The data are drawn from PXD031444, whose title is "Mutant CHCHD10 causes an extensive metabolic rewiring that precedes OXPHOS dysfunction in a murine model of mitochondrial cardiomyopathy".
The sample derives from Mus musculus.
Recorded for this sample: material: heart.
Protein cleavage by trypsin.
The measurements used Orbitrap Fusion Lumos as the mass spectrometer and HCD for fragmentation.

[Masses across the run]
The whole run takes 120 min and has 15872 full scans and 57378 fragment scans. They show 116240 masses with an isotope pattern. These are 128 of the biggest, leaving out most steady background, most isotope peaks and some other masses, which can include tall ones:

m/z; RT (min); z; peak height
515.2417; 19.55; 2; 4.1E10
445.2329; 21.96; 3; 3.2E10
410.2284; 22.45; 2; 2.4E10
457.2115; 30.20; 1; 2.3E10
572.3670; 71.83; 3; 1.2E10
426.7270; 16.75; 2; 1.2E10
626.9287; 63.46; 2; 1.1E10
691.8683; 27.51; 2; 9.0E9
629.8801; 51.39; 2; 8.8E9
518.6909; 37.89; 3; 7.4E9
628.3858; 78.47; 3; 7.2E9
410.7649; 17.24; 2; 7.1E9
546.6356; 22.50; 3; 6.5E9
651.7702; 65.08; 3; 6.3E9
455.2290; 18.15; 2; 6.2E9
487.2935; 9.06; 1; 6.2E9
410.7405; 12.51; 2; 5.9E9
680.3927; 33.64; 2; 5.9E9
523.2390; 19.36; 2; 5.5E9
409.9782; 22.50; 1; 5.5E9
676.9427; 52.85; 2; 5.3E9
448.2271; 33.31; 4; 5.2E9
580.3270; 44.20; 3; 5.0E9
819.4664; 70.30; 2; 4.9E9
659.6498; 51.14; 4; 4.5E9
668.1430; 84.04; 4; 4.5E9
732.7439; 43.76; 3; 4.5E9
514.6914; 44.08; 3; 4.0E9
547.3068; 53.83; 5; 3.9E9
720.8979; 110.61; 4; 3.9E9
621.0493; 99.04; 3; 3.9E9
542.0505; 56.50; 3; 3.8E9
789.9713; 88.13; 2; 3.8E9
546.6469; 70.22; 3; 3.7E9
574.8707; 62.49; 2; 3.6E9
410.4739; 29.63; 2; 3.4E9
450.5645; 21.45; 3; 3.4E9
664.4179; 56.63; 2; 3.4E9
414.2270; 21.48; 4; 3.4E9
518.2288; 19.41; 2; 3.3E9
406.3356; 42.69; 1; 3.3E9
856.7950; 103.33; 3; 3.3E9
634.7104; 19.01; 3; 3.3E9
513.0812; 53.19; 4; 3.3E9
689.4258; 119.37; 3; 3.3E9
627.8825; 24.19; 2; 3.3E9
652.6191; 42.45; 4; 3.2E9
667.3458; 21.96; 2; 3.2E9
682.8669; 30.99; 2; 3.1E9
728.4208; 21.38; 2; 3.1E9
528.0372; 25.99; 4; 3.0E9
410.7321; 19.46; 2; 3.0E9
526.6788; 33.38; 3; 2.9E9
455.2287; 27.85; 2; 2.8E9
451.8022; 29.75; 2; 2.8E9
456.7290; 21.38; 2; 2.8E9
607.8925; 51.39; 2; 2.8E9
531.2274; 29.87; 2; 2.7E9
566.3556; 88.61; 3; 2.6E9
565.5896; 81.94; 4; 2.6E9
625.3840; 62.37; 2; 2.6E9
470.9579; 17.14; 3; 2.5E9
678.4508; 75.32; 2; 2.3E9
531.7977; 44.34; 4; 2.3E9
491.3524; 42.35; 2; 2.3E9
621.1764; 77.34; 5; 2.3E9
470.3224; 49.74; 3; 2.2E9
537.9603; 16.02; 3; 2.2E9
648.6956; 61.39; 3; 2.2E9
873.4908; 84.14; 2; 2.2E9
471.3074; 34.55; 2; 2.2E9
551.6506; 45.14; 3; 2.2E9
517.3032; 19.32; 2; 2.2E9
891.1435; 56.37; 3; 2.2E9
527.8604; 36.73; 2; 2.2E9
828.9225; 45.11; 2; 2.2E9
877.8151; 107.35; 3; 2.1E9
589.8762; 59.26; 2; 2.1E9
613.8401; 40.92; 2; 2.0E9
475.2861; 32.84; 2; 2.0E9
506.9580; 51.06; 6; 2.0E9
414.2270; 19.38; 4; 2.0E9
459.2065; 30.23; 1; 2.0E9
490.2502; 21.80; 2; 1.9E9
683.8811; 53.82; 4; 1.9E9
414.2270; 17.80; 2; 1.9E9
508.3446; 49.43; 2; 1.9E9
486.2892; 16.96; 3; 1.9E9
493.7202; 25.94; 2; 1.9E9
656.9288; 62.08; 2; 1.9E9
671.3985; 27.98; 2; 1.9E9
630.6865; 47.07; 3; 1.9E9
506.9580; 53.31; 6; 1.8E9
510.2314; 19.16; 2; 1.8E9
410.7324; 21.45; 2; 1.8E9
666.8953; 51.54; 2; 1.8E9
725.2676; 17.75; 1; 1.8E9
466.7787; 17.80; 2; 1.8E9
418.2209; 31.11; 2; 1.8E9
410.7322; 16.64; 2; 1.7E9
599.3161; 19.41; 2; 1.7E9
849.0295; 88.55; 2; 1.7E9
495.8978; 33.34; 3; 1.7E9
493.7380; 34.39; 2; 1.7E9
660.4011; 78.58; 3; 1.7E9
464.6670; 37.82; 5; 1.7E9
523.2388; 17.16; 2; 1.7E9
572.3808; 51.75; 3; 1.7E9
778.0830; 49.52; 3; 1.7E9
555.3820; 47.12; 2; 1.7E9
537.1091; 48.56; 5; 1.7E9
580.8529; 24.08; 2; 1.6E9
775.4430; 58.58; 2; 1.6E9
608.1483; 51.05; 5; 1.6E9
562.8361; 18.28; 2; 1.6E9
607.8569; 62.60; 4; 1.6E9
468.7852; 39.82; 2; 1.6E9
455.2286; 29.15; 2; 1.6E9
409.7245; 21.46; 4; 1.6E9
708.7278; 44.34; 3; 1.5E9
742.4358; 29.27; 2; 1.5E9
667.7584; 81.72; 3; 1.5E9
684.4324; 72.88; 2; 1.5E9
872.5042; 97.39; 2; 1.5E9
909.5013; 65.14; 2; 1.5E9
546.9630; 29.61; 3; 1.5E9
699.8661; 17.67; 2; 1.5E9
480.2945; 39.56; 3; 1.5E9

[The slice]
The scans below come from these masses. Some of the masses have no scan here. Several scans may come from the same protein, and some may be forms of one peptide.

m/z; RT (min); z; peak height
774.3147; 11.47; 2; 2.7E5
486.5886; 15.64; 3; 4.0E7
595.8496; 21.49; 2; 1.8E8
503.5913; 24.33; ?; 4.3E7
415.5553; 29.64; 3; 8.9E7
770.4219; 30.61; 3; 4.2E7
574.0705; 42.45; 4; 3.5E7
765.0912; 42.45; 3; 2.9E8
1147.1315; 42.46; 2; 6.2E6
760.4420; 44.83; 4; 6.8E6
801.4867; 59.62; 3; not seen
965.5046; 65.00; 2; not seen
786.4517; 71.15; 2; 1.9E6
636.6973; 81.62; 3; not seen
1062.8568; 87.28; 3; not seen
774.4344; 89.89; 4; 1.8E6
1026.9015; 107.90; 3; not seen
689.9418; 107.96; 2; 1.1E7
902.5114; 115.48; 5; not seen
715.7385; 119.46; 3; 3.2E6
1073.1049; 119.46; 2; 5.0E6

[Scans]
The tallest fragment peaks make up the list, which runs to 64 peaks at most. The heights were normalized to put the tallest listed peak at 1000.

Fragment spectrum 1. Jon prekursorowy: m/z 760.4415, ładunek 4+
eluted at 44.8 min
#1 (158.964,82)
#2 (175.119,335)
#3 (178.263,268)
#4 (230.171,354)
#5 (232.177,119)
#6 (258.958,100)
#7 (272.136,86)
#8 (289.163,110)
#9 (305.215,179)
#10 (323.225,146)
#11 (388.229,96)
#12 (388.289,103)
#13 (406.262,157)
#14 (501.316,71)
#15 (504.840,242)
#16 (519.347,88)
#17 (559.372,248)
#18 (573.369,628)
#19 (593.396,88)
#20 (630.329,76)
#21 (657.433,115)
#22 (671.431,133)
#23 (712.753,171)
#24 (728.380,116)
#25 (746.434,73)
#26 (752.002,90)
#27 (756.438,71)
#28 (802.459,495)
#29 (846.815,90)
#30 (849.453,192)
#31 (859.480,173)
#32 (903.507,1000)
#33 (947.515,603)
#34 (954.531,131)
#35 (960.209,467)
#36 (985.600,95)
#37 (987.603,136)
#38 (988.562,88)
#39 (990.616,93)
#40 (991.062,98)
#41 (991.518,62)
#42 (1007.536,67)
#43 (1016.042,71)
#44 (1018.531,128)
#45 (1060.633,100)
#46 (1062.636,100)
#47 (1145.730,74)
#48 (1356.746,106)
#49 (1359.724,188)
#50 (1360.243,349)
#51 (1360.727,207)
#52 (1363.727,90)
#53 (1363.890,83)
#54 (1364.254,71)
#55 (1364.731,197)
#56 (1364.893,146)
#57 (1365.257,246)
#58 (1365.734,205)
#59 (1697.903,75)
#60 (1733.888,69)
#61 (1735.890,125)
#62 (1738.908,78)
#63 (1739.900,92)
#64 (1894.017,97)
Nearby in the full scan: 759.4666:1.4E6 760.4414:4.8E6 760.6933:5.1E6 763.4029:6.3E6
Call: (+304.21)-TLGK(+304.21)HPVSC(+57.02)K(+304.21)DTPGFIVNR
How sure: near certain
From: Hydroxyacyl-coenzyme A dehydrogenase, mitochondrial (Hadh, Q61425)
Peak assignments: 903.507 = y8 | 573.369 = b5^2 | 947.515 = y14^2 | 802.459 = y7 | 175.119 = y1 | 504.840 = b4^2 | 849.453 = y12^2 | 305.215 = cleaved tag | 712.753 = b11^3 | 406.262 = b1 | 671.431 = b7^2 | 1018.531 = y9 | 289.163 = y2 | 1894.017 = y14 | 388.229 = y3 | 846.815 = b15^3 | 519.347 = b2 | 272.136 = y2-NH3 | 1697.903 = y12 | 1145.730 = b5 | 746.434 = b12^3 | 1016.042 = y15^2 | 501.316 = y4 | 1007.536 = y15-NH3^2 | 991.518 = PVSC(+57.02)K(+304.21)D internal

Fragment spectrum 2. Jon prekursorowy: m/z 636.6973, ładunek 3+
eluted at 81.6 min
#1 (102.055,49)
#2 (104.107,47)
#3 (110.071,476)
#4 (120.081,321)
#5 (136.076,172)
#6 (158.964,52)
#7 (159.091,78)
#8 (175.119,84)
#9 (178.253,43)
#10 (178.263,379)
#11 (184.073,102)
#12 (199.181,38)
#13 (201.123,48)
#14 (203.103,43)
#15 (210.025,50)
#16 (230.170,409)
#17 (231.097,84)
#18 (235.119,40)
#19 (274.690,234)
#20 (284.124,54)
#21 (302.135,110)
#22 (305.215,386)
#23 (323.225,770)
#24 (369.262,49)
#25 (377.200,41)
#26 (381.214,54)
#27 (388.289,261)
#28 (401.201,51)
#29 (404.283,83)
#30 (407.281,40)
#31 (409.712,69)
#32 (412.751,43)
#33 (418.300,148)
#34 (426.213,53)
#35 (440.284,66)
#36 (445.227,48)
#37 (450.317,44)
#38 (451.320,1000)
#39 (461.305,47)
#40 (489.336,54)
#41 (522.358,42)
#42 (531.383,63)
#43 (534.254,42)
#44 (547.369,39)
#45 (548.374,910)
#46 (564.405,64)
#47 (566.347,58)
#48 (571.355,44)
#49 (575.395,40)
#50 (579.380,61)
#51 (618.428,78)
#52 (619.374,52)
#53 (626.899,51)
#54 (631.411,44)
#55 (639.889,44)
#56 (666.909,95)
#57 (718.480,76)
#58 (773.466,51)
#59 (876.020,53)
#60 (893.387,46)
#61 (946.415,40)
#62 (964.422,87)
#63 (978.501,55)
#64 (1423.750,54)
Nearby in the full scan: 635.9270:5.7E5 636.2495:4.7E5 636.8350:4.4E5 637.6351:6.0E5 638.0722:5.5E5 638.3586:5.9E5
Call: TEAVFSEEALIGIPK(+304.21)
How sure: near certain
From: Enoyl-[acyl-carrier-protein] reductase, mitochondrial (Mecr, Q9DCS3)
Peak assignments: 451.320 = y1 | 548.374 = y2 | 305.215 = cleaved tag | 120.081 = Imm-F | 274.690 = y2^2 | 302.135 = b3 | 964.422 = b9 | 231.097 = b2 | 718.480 = y4 | 284.124 = b3-H2O | 401.201 = b4 | 102.055 = Imm-E | 893.387 = b8 | 203.103 = a2 | 946.415 = b9-H2O

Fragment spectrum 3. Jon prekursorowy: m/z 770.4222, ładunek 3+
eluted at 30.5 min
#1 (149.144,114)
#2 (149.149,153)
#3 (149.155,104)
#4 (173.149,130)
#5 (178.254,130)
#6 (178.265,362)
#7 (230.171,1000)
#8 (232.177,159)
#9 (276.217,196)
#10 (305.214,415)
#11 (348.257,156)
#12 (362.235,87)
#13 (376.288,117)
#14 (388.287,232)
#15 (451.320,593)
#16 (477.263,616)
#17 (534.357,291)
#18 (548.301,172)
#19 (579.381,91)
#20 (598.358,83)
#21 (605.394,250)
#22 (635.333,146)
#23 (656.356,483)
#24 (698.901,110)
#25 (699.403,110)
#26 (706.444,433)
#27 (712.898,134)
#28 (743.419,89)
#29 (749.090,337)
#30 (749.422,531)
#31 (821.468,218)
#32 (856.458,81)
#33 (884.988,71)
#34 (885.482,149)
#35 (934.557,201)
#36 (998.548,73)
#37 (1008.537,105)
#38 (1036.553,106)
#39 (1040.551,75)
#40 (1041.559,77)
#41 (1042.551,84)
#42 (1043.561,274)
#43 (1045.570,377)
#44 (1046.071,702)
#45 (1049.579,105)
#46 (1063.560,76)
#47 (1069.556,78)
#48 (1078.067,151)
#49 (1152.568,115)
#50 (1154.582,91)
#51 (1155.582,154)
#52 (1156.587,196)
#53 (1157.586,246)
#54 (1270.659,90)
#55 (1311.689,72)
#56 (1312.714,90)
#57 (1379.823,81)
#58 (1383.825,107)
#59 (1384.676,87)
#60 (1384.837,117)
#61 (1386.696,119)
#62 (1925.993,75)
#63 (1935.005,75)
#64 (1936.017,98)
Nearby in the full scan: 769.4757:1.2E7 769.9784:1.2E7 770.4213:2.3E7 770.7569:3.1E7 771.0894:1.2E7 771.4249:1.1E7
Call: (+304.21)-GDASK(+304.21)EDIDTAM(+15.99)K(+304.21)
How sure: near certain
From: Hydroxyacyl-coenzyme A dehydrogenase, mitochondrial (Hadh, Q61425)
Peak assignments: 477.263 = b2 | 451.320 = y1 | 749.422 = parent-CH4SO^3 isotope | 656.356 = b7^2 | 706.444 = y4-CH4SO | 305.214 = cleaved tag | 749.090 = parent-CH4SO^3 | 534.357 = y2-CH4SO | 605.394 = y3-CH4SO | 821.468 = y5-CH4SO | 934.557 = y6-CH4SO | 548.301 = b3 | 635.333 = b4 | 712.898 = b8^2 | 1049.579 = y7-CH4SO | 362.235 = b1 | 598.358 = y2 | 856.458 = b11^2 | 998.548 = y6

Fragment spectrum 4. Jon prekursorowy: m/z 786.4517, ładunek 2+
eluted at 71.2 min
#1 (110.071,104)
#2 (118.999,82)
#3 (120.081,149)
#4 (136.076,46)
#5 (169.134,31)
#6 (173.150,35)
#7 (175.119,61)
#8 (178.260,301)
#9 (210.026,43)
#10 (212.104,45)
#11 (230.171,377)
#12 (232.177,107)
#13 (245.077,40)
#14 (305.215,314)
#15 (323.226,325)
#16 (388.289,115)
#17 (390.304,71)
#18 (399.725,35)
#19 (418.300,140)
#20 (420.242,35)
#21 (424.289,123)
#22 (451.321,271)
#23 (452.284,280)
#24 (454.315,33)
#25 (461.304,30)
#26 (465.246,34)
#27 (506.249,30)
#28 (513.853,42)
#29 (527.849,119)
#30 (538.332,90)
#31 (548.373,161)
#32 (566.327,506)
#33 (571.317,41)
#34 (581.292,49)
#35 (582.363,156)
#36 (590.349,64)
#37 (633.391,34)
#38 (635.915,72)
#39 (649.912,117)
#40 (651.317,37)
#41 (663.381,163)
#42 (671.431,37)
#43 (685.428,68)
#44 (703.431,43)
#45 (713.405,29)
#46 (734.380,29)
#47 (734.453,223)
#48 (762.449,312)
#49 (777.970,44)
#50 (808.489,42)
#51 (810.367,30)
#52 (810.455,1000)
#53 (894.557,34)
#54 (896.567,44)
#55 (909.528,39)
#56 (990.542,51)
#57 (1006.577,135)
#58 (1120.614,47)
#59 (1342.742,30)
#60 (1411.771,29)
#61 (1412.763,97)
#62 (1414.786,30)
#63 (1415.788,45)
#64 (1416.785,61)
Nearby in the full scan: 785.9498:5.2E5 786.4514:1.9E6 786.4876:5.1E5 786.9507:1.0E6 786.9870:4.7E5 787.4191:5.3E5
Call: (+304.21)-FNPVPMMK(+304.21)
How sure: near certain
From: Hydroxyacyl-coenzyme A dehydrogenase, mitochondrial (Hadh, Q61425)
Peak assignments: 810.455 = y4 | 566.327 = b2 | 305.215 = cleaved tag | 762.449 = b4 | 452.284 = b1 | 451.321 = y1 | 734.453 = a4 | 663.381 = b3 | 582.363 = y2 | 120.081 = Imm-F | 1006.577 = y6 | 424.289 = a1 | 538.332 = a2 | 990.542 = b6 | 1120.614 = y7 | 212.104 = NP internal | 909.528 = y5 | 713.405 = y3

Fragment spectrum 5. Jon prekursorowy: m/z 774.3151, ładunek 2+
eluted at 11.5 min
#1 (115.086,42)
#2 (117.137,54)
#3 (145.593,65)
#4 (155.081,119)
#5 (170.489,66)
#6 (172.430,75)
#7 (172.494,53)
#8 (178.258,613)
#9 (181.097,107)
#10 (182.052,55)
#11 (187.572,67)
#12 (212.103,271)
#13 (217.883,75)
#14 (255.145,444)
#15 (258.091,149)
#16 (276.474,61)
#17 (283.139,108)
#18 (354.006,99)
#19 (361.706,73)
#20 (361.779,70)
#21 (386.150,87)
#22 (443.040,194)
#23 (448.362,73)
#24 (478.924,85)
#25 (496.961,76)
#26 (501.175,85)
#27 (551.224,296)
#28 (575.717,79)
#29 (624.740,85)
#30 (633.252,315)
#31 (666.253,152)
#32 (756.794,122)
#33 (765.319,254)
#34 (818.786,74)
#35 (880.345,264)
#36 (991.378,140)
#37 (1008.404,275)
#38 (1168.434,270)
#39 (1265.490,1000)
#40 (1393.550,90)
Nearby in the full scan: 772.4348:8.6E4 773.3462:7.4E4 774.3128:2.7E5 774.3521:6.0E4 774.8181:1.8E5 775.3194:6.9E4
Call: GPGAPC(+57.02)QDVDEC(+57.02)SR
How sure: near certain
From: Latent-transforming growth factor beta-binding protein 4 (Ltbp4, Q8K4G1)
Peak assignments: 1265.490 = y10 | 255.145 = a4 | 633.252 = y10^2 | 551.224 = y4 | 1008.404 = y8 | 212.103 = b3 | 1168.434 = y9 | 880.345 = y7 | 765.319 = y6 | 666.253 = y5 | 258.091 = PC(+57.02) internal | 991.378 = y8-NH3 | 155.081 = b2 | 283.139 = b4 | 1393.550 = y12 | 386.150 = PC(+57.02)Q internal | 624.740 = y10-NH3^2 | 501.175 = PC(+57.02)QD internal | 575.717 = y9-H2O^2

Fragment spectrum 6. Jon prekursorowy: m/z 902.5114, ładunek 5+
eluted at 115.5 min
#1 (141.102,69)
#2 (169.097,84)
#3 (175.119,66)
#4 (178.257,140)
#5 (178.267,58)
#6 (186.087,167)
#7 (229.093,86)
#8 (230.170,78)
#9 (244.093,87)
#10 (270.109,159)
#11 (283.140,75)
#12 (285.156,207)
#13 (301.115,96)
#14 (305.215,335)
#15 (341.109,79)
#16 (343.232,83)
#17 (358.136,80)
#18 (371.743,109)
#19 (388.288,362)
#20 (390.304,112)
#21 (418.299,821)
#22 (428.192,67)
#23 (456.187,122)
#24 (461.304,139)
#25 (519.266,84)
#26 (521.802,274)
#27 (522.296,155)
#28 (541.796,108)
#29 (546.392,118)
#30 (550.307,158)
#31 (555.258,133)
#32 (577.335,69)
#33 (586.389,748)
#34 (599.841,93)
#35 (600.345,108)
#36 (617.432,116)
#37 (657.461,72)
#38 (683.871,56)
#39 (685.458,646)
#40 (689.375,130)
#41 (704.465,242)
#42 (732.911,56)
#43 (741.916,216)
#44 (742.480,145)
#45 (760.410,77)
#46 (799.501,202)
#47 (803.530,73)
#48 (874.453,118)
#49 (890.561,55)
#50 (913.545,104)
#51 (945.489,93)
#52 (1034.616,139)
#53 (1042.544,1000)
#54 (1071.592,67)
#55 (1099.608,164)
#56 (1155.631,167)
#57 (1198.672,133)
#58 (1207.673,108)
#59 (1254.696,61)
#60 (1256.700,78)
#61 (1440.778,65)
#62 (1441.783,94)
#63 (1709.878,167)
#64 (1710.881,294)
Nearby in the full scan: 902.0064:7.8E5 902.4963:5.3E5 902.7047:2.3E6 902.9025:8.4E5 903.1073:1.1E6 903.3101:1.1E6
Call: (+304.21)-LPAVGGNEGVGQVIAVGSSVSALK(+304.21)PGDWVIPANAGLGTWR
How sure: very likely
From: Enoyl-[acyl-carrier-protein] reductase, mitochondrial (Mecr, Q9DCS3)
Peak assignments: 1042.544 = y10 | 418.299 = b1 | 586.389 = b3 | 685.458 = b4 | 305.215 = cleaved tag | 1710.881 = y16 isotope | 704.465 = SALK(+304.21) internal | 285.156 = VGQ internal | 799.501 = b6 | 1709.878 = y16 | 1155.631 = y11 | 186.087 = GQ internal | 1099.608 = b9 | 270.109 = PGD internal | 742.480 = b5 | 1198.672 = b10 | 555.258 = PGDWV internal | 689.375 = y6 | 456.187 = PGDW internal | 546.392 = LK(+304.21) internal | 874.453 = y8 | 617.432 = ALK(+304.21) internal | 390.304 = a1 | 913.545 = b7 | 301.115 = GNE internal | 1441.783 = y13 isotope | 945.489 = y9 | 244.093 = NE internal | 229.093 = GGN internal | 519.266 = y4 | 169.097 = PA internal | 358.136 = GGNE internal | 1256.700 = y21^2 | 760.410 = y7 | 283.140 = PAN internal | 657.461 = a4 | 141.102 = PA-CO internal | 1071.592 = y17^2 | 175.119 = y1 | 1440.778 = y13 | 1254.696 = y12

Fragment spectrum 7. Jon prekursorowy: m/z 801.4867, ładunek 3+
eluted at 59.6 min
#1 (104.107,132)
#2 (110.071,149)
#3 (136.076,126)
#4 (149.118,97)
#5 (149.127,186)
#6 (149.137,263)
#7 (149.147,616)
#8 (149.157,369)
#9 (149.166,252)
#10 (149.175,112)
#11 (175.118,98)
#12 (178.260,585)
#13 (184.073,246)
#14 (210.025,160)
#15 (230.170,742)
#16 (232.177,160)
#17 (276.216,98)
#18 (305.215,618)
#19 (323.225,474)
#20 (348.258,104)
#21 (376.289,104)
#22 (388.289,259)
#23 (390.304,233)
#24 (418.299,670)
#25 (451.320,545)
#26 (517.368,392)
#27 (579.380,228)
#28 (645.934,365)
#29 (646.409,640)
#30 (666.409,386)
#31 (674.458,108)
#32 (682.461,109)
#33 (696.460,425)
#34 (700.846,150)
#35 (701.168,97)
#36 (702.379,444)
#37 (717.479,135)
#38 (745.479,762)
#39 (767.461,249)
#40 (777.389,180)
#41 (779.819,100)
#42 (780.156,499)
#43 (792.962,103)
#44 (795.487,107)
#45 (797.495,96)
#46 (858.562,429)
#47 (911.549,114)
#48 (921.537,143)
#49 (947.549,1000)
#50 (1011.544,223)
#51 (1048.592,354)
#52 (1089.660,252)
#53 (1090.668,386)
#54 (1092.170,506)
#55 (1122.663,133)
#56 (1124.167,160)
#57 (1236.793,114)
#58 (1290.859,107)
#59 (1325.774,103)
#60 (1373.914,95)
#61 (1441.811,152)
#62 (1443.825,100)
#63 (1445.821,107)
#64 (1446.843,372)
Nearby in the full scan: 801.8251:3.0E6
Call: (+304.21)-LVEVIK(+304.21)TPM(+15.99)TSQK(+304.21)
How sure: near certain
From: Hydroxyacyl-coenzyme A dehydrogenase, mitochondrial (Hadh, Q61425)
Peak assignments: 947.549 = y6-CH4SO | 745.479 = b4 | 418.299 = b1 | 646.409 = b3 | 305.215 = cleaved tag | 451.320 = y1 | 780.156 = parent-CH4SO^3 | 858.562 = b5 | 696.460 = b7^2 | 517.368 = b2 | 666.409 = y3 | 645.934 = b6^2 | 1048.592 = y7-CH4SO | 767.461 = y4 | 390.304 = a1 | 579.380 = y2 | 1011.544 = y6 | 717.479 = a4 | 1290.859 = b6 | 795.487 = parent-H2O^3 | 1373.914 = b7-H2O

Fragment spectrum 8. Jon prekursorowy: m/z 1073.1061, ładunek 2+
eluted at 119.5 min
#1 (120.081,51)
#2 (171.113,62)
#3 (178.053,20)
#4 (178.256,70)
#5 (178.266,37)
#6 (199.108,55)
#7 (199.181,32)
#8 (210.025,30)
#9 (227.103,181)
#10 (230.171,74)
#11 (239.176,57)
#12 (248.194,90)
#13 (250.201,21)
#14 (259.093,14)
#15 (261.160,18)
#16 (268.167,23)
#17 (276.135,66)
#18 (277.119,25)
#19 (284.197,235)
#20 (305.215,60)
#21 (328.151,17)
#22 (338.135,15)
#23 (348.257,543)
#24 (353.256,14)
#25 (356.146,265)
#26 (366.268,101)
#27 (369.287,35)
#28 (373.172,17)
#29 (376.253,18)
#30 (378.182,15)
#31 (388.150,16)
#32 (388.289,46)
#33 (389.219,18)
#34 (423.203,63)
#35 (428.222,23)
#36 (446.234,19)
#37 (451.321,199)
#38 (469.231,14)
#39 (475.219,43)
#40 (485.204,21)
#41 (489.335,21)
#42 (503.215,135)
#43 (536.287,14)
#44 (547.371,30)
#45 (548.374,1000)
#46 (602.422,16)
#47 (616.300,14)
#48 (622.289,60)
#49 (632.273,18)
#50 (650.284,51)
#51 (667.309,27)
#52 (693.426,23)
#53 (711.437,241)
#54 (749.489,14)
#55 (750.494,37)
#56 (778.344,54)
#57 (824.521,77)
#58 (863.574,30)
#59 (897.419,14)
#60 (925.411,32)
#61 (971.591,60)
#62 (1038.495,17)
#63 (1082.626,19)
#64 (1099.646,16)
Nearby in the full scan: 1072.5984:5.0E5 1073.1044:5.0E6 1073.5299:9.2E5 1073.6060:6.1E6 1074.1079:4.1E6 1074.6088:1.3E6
Call: LGLIPEEFFQFLYPK(+304.21)
How sure: near certain
From: ATP synthase peripheral stalk subunit b, mitochondrial (Atp5pb, Q9CQQ7)
Peak assignments: 548.374 = y2 | 356.146 = PEE internal | 711.437 = y3 | 284.197 = b3 | 451.321 = y1 | 227.103 = PE internal | 503.215 = PEEF internal | 824.521 = y4 | 276.135 = FQ internal | 423.203 = FFQ internal | 171.113 = b2 | 971.591 = y5 | 305.215 = cleaved tag | 199.108 = PE-CO internal | 778.344 = PEEFFQ internal | 650.284 = PEEFF internal | 120.081 = Imm-F | 277.119 = EF internal | 693.426 = y3-H2O | 1082.626 = y6-NH3 | 389.219 = QFL internal | 261.160 = FL internal | 1099.646 = y6 | 338.135 = PEE-H2O internal | 469.231 = IPEE internal | 259.093 = EE internal | 536.287 = FQFL internal

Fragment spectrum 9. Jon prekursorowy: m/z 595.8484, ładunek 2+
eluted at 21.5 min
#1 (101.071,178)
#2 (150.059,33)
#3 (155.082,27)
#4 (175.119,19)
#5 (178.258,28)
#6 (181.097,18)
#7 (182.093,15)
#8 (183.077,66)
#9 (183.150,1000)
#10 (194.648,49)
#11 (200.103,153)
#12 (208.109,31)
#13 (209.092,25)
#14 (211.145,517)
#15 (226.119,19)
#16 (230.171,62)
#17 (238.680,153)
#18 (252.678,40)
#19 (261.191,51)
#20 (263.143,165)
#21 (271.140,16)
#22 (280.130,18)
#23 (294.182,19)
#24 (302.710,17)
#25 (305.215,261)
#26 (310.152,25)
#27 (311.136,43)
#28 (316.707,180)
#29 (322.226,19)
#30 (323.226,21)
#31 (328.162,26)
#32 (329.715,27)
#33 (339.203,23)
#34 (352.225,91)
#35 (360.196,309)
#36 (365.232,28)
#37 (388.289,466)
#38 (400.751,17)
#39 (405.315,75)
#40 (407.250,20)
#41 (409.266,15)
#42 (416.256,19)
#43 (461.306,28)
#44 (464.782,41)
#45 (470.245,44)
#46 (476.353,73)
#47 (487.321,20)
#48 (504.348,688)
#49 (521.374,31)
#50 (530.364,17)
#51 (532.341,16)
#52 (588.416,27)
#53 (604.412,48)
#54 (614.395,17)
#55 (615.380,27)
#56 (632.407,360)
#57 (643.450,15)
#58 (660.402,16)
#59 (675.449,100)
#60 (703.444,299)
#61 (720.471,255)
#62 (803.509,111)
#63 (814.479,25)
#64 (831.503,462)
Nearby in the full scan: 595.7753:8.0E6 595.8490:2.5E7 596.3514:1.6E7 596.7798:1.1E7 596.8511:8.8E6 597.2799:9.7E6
Call: K(+304.21)AQAQPIM
How sure: very likely
From: ATP synthase peripheral stalk subunit b, mitochondrial (Atp5pb, Q9CQQ7)
Peak assignments: 504.348 = b2 | 831.503 = b5 | 632.407 = b3 | 360.196 = y3 | 703.444 = b4 | 305.215 = cleaved tag | 101.071 = Imm-Q | 263.143 = y2 | 803.509 = a5 | 675.449 = a4 | 352.225 = b4^2 | 405.315 = a1 | 476.353 = a2 | 604.412 = a3 | 470.245 = y4-H2O | 464.782 = b6^2 | 150.059 = y1 | 615.380 = b3-NH3 | 328.162 = QAQ internal | 814.479 = b5-NH3 | 339.203 = QPI internal | 407.250 = b5-H2O^2 | 487.321 = b2-NH3 | 416.256 = b5^2 | 614.395 = b3-H2O | 271.140 = AQA internal

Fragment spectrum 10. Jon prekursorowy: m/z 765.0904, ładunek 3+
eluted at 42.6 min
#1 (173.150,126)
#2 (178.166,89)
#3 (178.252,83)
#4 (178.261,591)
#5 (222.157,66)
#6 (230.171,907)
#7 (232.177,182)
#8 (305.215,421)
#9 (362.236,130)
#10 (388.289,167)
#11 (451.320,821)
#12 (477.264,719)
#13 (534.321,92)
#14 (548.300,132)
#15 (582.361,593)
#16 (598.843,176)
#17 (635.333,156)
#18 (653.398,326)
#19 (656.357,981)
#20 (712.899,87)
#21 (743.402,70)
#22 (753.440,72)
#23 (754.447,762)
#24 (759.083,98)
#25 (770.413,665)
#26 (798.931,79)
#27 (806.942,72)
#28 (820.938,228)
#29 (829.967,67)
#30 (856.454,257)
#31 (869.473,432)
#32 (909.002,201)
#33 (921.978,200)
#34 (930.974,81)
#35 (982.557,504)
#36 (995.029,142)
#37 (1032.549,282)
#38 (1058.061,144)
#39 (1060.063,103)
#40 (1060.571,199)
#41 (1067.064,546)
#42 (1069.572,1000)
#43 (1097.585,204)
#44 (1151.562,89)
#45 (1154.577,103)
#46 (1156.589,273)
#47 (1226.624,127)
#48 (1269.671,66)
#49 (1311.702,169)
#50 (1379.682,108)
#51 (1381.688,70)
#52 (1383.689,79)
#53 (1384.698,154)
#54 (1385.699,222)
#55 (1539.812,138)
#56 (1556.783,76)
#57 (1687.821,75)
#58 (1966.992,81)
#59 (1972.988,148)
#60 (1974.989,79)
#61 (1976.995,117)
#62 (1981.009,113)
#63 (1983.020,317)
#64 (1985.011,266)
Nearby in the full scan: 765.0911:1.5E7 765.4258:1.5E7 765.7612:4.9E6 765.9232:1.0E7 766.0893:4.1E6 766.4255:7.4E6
Compared with scan 3, this peptide measures about 16.00 Da lighter. Shared peaks include scan 3's b1, b2, b3, b4, b7^2, b8^2, b11^2 and y1. Moved by the same mass: scan 3's y2 to 582.361, y6 to 982.557.
Call: (+304.21)-GDASK(+304.21)EDIDTAMK(+304.21)
How sure: near certain
From: Hydroxyacyl-coenzyme A dehydrogenase, mitochondrial (Hadh, Q61425)
Peak assignments: 656.357 = b7^2 | 451.320 = y1 | 754.447 = y4 | 477.264 = b2 | 770.413 = b9^2 | 582.361 = y2 | 982.557 = y6 | 869.473 = y5 | 305.215 = cleaved tag | 653.398 = y3 | 856.454 = b11^2 | 820.938 = b10^2 | 1097.585 = y7 | 909.002 = y11^2 | 921.978 = b12^2 | 598.843 = b6^2 | 1311.702 = b7 | 635.333 = b4 | 1539.812 = b9 | 548.300 = b3 | 362.236 = b1 | 1226.624 = y8 | 759.083 = parent-H2O^3 | 534.321 = b5^2 | 712.899 = b8^2 | 829.967 = y9^2

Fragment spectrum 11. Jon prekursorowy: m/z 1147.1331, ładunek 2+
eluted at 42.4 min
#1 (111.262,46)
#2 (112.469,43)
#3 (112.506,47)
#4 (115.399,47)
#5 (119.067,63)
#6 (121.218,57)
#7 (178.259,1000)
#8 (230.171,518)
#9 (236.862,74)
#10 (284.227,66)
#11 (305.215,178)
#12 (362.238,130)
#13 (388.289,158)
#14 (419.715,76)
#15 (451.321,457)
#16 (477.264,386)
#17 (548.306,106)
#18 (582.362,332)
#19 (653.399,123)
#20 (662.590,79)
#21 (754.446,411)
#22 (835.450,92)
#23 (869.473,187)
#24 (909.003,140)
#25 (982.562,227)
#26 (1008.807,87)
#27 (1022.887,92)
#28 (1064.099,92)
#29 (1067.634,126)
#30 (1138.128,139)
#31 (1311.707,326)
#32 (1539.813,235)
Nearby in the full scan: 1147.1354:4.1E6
The same neutral mass as scan 10, at another charge and at about the same time. Shared peaks include scan 10's b9, y1, y2, y3, y4, y5, y6 and y11^2.
Call: (+304.21)-GDASK(+304.21)EDIDTAMK(+304.21)
How sure: near certain
From: Hydroxyacyl-coenzyme A dehydrogenase, mitochondrial (Hadh, Q61425)
Peak assignments: 451.321 = y1 | 754.446 = y4 | 477.264 = b2 | 582.362 = y2 | 1311.707 = b7 | 1539.813 = b9 | 982.562 = y6 | 869.473 = y5 | 305.215 = cleaved tag | 909.003 = y11^2 | 1138.128 = parent-H2O^2 | 362.238 = b1 | 1067.634 = b5 | 653.399 = y3 | 548.306 = b3

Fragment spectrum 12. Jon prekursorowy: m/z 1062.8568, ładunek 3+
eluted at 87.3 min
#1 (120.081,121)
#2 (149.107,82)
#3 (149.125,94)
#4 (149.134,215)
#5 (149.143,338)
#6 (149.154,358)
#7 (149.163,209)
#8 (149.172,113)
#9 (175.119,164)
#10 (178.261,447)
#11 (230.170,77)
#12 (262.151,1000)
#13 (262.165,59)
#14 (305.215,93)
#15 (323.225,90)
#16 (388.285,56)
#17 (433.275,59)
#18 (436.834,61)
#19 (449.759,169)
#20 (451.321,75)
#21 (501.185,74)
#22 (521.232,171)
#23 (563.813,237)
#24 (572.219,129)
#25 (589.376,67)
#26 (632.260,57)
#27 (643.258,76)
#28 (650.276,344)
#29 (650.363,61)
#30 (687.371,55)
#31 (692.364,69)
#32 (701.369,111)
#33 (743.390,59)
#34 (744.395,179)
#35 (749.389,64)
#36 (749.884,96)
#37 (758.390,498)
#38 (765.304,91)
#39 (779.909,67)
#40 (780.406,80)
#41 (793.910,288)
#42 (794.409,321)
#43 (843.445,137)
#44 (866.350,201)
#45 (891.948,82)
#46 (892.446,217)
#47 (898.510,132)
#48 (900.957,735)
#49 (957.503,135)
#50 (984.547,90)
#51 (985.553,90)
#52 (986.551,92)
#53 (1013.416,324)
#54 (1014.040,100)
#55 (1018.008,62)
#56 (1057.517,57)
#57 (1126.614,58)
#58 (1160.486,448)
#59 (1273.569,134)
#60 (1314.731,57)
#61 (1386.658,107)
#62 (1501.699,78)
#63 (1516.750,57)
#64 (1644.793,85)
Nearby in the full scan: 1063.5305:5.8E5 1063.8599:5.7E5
Call: (+304.21)-QRPPDLDTSSNAVDLLFFTDESGDSR
How sure: near certain
From: Complement C1r-A subcomponent (C1ra, Q8CG16) (or a close relative)
Peak assignments: 262.151 = y2 | 900.957 = b14^2 | 758.390 = b11^2 | 1160.486 = y10 | 650.276 = y6 | 1013.416 = y9 | 794.409 = b12^2 isotope | 793.910 = b12^2 | 563.813 = b7^2 | 892.446 = b14-NH3^2 | 866.350 = y8 | 521.232 = y5 | 449.759 = b5^2 | 175.119 = y1 | 843.445 = b13^2 | 957.503 = b15^2 | 1273.569 = y11 | 898.510 = b5 | 120.081 = Imm-F | 701.369 = b10^2 | 1386.658 = y12 | 1014.040 = b16^2 | 749.884 = b11-NH3^2 | 305.215 = cleaved tag | 765.304 = y7 | 891.948 = b14-H2O^2 | 1501.699 = y13 | 692.364 = b10-H2O^2 | 589.376 = b2 | 749.389 = b11-H2O^2 | 433.275 = b1 | 1126.614 = b7 | 632.260 = y6-H2O

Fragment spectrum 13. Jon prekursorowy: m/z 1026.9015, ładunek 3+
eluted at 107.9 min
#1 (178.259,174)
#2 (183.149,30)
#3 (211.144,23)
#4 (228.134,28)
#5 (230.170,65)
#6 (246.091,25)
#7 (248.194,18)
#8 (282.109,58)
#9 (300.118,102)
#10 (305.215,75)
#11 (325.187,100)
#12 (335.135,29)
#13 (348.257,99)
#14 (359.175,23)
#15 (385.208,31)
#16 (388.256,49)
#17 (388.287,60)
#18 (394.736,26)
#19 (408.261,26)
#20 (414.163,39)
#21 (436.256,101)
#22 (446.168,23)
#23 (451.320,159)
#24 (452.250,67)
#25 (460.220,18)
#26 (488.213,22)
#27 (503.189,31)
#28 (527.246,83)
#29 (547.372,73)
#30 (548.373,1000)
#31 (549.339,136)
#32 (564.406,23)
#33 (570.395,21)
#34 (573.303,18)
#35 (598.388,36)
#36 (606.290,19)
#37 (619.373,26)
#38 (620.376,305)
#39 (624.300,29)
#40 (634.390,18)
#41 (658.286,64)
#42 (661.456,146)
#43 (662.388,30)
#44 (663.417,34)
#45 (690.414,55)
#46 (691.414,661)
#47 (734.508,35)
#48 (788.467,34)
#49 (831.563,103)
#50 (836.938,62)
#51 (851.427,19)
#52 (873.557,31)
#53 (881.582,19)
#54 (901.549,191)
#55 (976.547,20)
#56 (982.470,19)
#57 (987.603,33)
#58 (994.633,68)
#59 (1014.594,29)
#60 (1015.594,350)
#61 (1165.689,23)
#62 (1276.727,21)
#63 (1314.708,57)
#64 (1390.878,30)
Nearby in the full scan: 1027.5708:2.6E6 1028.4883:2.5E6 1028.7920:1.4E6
Call: (+304.21)-MLAAPINPSDINMIQGNYGLLPK(+304.21)
How sure: near certain
From: Enoyl-[acyl-carrier-protein] reductase, mitochondrial (Mecr, Q9DCS3)
Peak assignments: 548.373 = y2 | 691.414 = b4 | 1015.594 = b7 | 620.376 = b3 | 901.549 = b6 | 451.320 = y1 | 661.456 = y3 | 549.339 = b2 | 831.563 = y5 | 300.118 = PSD internal | 436.256 = b1 | 325.187 = PIN internal | 527.246 = PSDIN internal | 305.215 = cleaved tag | 994.633 = y6 | 658.286 = PSDINM internal | 282.109 = PSD-H2O internal | 1314.708 = b10 | 414.163 = NPSD internal | 663.417 = a4 | 788.467 = b5 | 987.603 = a7 | 873.557 = a6 | 183.149 = PI-CO internal | 335.135 = GNY internal | 624.300 = PINPSD internal | 228.134 = IN internal | 408.261 = a1 | 246.091 = NM internal | 359.175 = INM internal | 1165.689 = y8 | 211.144 = PI internal | 1276.727 = y9-NH3

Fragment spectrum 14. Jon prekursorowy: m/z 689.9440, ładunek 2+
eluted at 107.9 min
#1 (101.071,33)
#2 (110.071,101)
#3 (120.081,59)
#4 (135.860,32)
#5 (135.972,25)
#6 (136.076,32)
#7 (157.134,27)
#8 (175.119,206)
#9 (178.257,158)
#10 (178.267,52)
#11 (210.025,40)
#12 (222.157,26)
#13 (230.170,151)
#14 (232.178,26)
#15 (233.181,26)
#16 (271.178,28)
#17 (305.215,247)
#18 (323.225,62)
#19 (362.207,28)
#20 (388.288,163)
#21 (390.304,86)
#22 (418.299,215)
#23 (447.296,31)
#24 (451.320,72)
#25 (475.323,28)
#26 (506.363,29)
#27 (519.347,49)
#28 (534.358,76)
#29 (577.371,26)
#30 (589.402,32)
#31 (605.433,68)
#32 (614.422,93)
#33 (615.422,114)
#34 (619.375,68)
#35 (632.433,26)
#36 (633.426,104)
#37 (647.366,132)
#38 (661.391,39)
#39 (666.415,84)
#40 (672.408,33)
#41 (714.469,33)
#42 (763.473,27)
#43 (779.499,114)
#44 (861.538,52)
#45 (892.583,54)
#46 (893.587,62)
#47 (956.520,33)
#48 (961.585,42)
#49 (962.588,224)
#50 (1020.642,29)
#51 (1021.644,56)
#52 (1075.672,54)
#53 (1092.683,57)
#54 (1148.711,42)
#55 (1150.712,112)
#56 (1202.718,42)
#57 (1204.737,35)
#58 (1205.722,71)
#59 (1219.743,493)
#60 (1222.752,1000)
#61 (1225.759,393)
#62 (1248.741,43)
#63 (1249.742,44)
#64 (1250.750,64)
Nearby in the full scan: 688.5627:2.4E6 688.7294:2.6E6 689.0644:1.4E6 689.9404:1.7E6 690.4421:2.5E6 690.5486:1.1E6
Call: (+304.21)-ITFLLQAIR
How sure: near certain
From: Importin-5 (Ipo5, Q8BKC5)
Peak assignments: 305.215 = cleaved tag | 418.299 = b1 | 175.119 = y1 | 779.499 = b4 | 390.304 = a1 | 666.415 = b3 | 120.081 = Imm-F | 892.583 = b5 | 519.347 = b2 | 961.585 = y8 | 101.071 = Imm-Q | 1020.642 = b6 | 271.178 = y2-NH3

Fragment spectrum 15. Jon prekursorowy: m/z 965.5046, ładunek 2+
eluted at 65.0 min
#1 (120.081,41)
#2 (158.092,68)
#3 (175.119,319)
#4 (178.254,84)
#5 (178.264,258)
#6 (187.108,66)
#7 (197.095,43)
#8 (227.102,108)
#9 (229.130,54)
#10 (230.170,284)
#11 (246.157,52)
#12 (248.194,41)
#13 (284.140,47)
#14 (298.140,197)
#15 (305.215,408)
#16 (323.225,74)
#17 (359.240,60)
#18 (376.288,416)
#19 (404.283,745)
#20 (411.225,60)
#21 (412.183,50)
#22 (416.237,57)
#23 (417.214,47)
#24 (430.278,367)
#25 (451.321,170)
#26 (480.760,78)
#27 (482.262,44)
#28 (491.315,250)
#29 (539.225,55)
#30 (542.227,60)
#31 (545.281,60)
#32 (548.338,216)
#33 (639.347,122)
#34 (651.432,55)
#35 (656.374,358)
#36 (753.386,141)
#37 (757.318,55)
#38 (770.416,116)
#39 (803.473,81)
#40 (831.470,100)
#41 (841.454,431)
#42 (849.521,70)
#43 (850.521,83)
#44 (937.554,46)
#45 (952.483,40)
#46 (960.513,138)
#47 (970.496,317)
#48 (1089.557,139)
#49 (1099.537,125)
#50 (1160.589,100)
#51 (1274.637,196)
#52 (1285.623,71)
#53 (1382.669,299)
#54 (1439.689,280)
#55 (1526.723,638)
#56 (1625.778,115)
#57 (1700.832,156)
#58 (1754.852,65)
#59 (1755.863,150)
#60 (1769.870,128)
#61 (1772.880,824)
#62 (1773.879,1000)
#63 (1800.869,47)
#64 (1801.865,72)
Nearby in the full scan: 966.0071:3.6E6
Call: (+304.21)-VSGPWEEANPEALAR
How sure: near certain
From: Latent-transforming growth factor beta-binding protein 4 (Ltbp4, Q8K4G1)
Peak assignments: 404.283 = b1 | 1526.723 = y14 | 841.454 = y8 | 376.288 = a1 | 305.215 = cleaved tag | 430.278 = y4 | 656.374 = y6 | 175.119 = y1 | 970.496 = y9 | 1382.669 = y12 | 1439.689 = y13 | 491.315 = b2 | 548.338 = b3 | 298.140 = PEA internal | 1274.637 = b9 | 753.386 = y7-NH3 | 1089.557 = b7 | 960.513 = b6 | 1099.537 = y10 | 639.347 = y6-NH3 | 770.416 = y7 | 227.102 = PE internal | 831.470 = b5 | 1160.589 = b8 | 803.473 = a5 | 1285.623 = y11 | 158.092 = y1-NH3 | 542.227 = PWEE internal | 359.240 = y3 | 411.225 = PEAL internal | 229.130 = y2-NH3 | 246.157 = y2 | 412.183 = EANP internal | 284.140 = PW internal | 482.262 = PEALA internal | 952.483 = y9-H2O

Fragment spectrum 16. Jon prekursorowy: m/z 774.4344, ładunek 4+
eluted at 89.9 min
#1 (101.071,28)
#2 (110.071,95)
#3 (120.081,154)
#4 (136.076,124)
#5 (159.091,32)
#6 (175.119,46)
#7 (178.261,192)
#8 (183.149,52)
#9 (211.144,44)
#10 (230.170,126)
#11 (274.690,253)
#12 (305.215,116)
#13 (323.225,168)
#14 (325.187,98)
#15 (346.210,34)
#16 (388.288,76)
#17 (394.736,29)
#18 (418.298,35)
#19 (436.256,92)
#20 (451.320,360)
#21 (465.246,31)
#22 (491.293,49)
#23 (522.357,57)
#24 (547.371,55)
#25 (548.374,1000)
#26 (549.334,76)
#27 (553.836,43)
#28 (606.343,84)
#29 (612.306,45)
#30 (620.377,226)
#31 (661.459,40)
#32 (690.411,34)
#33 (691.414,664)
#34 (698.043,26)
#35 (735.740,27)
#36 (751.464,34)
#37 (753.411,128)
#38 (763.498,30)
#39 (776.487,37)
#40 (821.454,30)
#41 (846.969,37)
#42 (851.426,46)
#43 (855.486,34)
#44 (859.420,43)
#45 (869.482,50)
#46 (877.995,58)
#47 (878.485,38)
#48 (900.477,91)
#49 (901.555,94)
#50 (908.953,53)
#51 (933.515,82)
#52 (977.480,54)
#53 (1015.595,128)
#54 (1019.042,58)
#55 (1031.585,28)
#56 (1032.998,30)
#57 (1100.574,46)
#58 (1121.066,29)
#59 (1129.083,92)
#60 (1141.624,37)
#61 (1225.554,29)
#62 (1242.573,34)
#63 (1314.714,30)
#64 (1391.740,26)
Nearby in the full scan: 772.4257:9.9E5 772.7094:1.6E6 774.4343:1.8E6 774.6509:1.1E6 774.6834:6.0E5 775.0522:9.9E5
Compared with scan 13, the neutral mass is about 16.03 Da heavier. Shared peaks include scan 13's b3, b4, b6, b7, b10, y1, y2 and y3.
Call: (+304.21)-MLAAPINPSDINM(+15.99)IQGNYGLLPK(+304.21)
How sure: very likely
From: Enoyl-[acyl-carrier-protein] reductase, mitochondrial (Mecr, Q9DCS3)
Peak assignments: 548.374 = y2 | 691.414 = b4 | 451.320 = y1 | 274.690 = y2^2 | 620.377 = b3 | 1015.595 = b7 | 136.076 = Imm-Y | 305.215 = cleaved tag | 325.187 = PIN internal | 901.555 = b6 | 436.256 = b1 | 183.149 = PI-CO internal | 211.144 = PI internal | 661.459 = y3 | 1314.714 = b10 | 101.071 = Imm-Q

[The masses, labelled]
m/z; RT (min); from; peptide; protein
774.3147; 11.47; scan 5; GPGAPC(+57.02)QDVDEC(+57.02)SR; Ltbp4
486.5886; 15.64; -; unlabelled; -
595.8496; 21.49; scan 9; K(+304.21)AQAQPIM; Atp5pb
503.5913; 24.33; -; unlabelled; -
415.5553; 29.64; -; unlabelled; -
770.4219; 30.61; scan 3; (+304.21)-GDASK(+304.21)EDIDTAM(+15.99)K(+304.21); Hadh
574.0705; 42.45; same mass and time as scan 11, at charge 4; (+304.21)-GDASK(+304.21)EDIDTAMK(+304.21); Hadh
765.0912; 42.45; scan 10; (+304.21)-GDASK(+304.21)EDIDTAMK(+304.21); Hadh
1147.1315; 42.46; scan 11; (+304.21)-GDASK(+304.21)EDIDTAMK(+304.21); Hadh
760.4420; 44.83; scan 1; (+304.21)-TLGK(+304.21)HPVSC(+57.02)K(+304.21)DTPGFIVNR; Hadh
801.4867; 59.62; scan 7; (+304.21)-LVEVIK(+304.21)TPM(+15.99)TSQK(+304.21); Hadh
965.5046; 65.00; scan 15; (+304.21)-VSGPWEEANPEALAR; Ltbp4
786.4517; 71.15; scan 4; (+304.21)-FNPVPMMK(+304.21); Hadh
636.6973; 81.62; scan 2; TEAVFSEEALIGIPK(+304.21); Mecr
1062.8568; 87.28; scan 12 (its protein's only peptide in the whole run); (+304.21)-QRPPDLDTSSNAVDLLFFTDESGDSR; C1ra (or a close relative) (rests on one peptide)
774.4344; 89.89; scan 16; (+304.21)-MLAAPINPSDINM(+15.99)IQGNYGLLPK(+304.21); Mecr
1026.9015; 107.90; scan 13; (+304.21)-MLAAPINPSDINMIQGNYGLLPK(+304.21); Mecr
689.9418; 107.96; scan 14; (+304.21)-ITFLLQAIR; Ipo5
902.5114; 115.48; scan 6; (+304.21)-LPAVGGNEGVGQVIAVGSSVSALK(+304.21)PGDWVIPANAGLGTWR; Mecr
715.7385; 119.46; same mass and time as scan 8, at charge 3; LGLIPEEFFQFLYPK(+304.21); Atp5pb
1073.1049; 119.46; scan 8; LGLIPEEFFQFLYPK(+304.21); Atp5pb

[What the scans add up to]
- Scans 1, 3, 4, 7, 10 and 11: 4 peptides of Hydroxyacyl-coenzyme A dehydrogenase, mitochondrial (Hadh, Q61425). These scans cover residues 172-192, 203-221 and 237-249 of its 314 residues.
- Scans 2, 6, 13 and 16: 3 peptides of Enoyl-[acyl-carrier-protein] reductase, mitochondrial (Mecr, Q9DCS3). These scans cover residues 77-154 of its 373 residues.
- Scans 5 and 15: 2 peptides of Latent-transforming growth factor beta-binding protein 4 (Ltbp4, Q8K4G1). These scans cover residues 239-253 and 788-801 of its 1666 residues.
- Scans 8 and 9: 2 peptides of ATP synthase peripheral stalk subunit b, mitochondrial (Atp5pb, Q9CQQ7). These scans cover residues 56-70 and 249-256 of its 256 residues.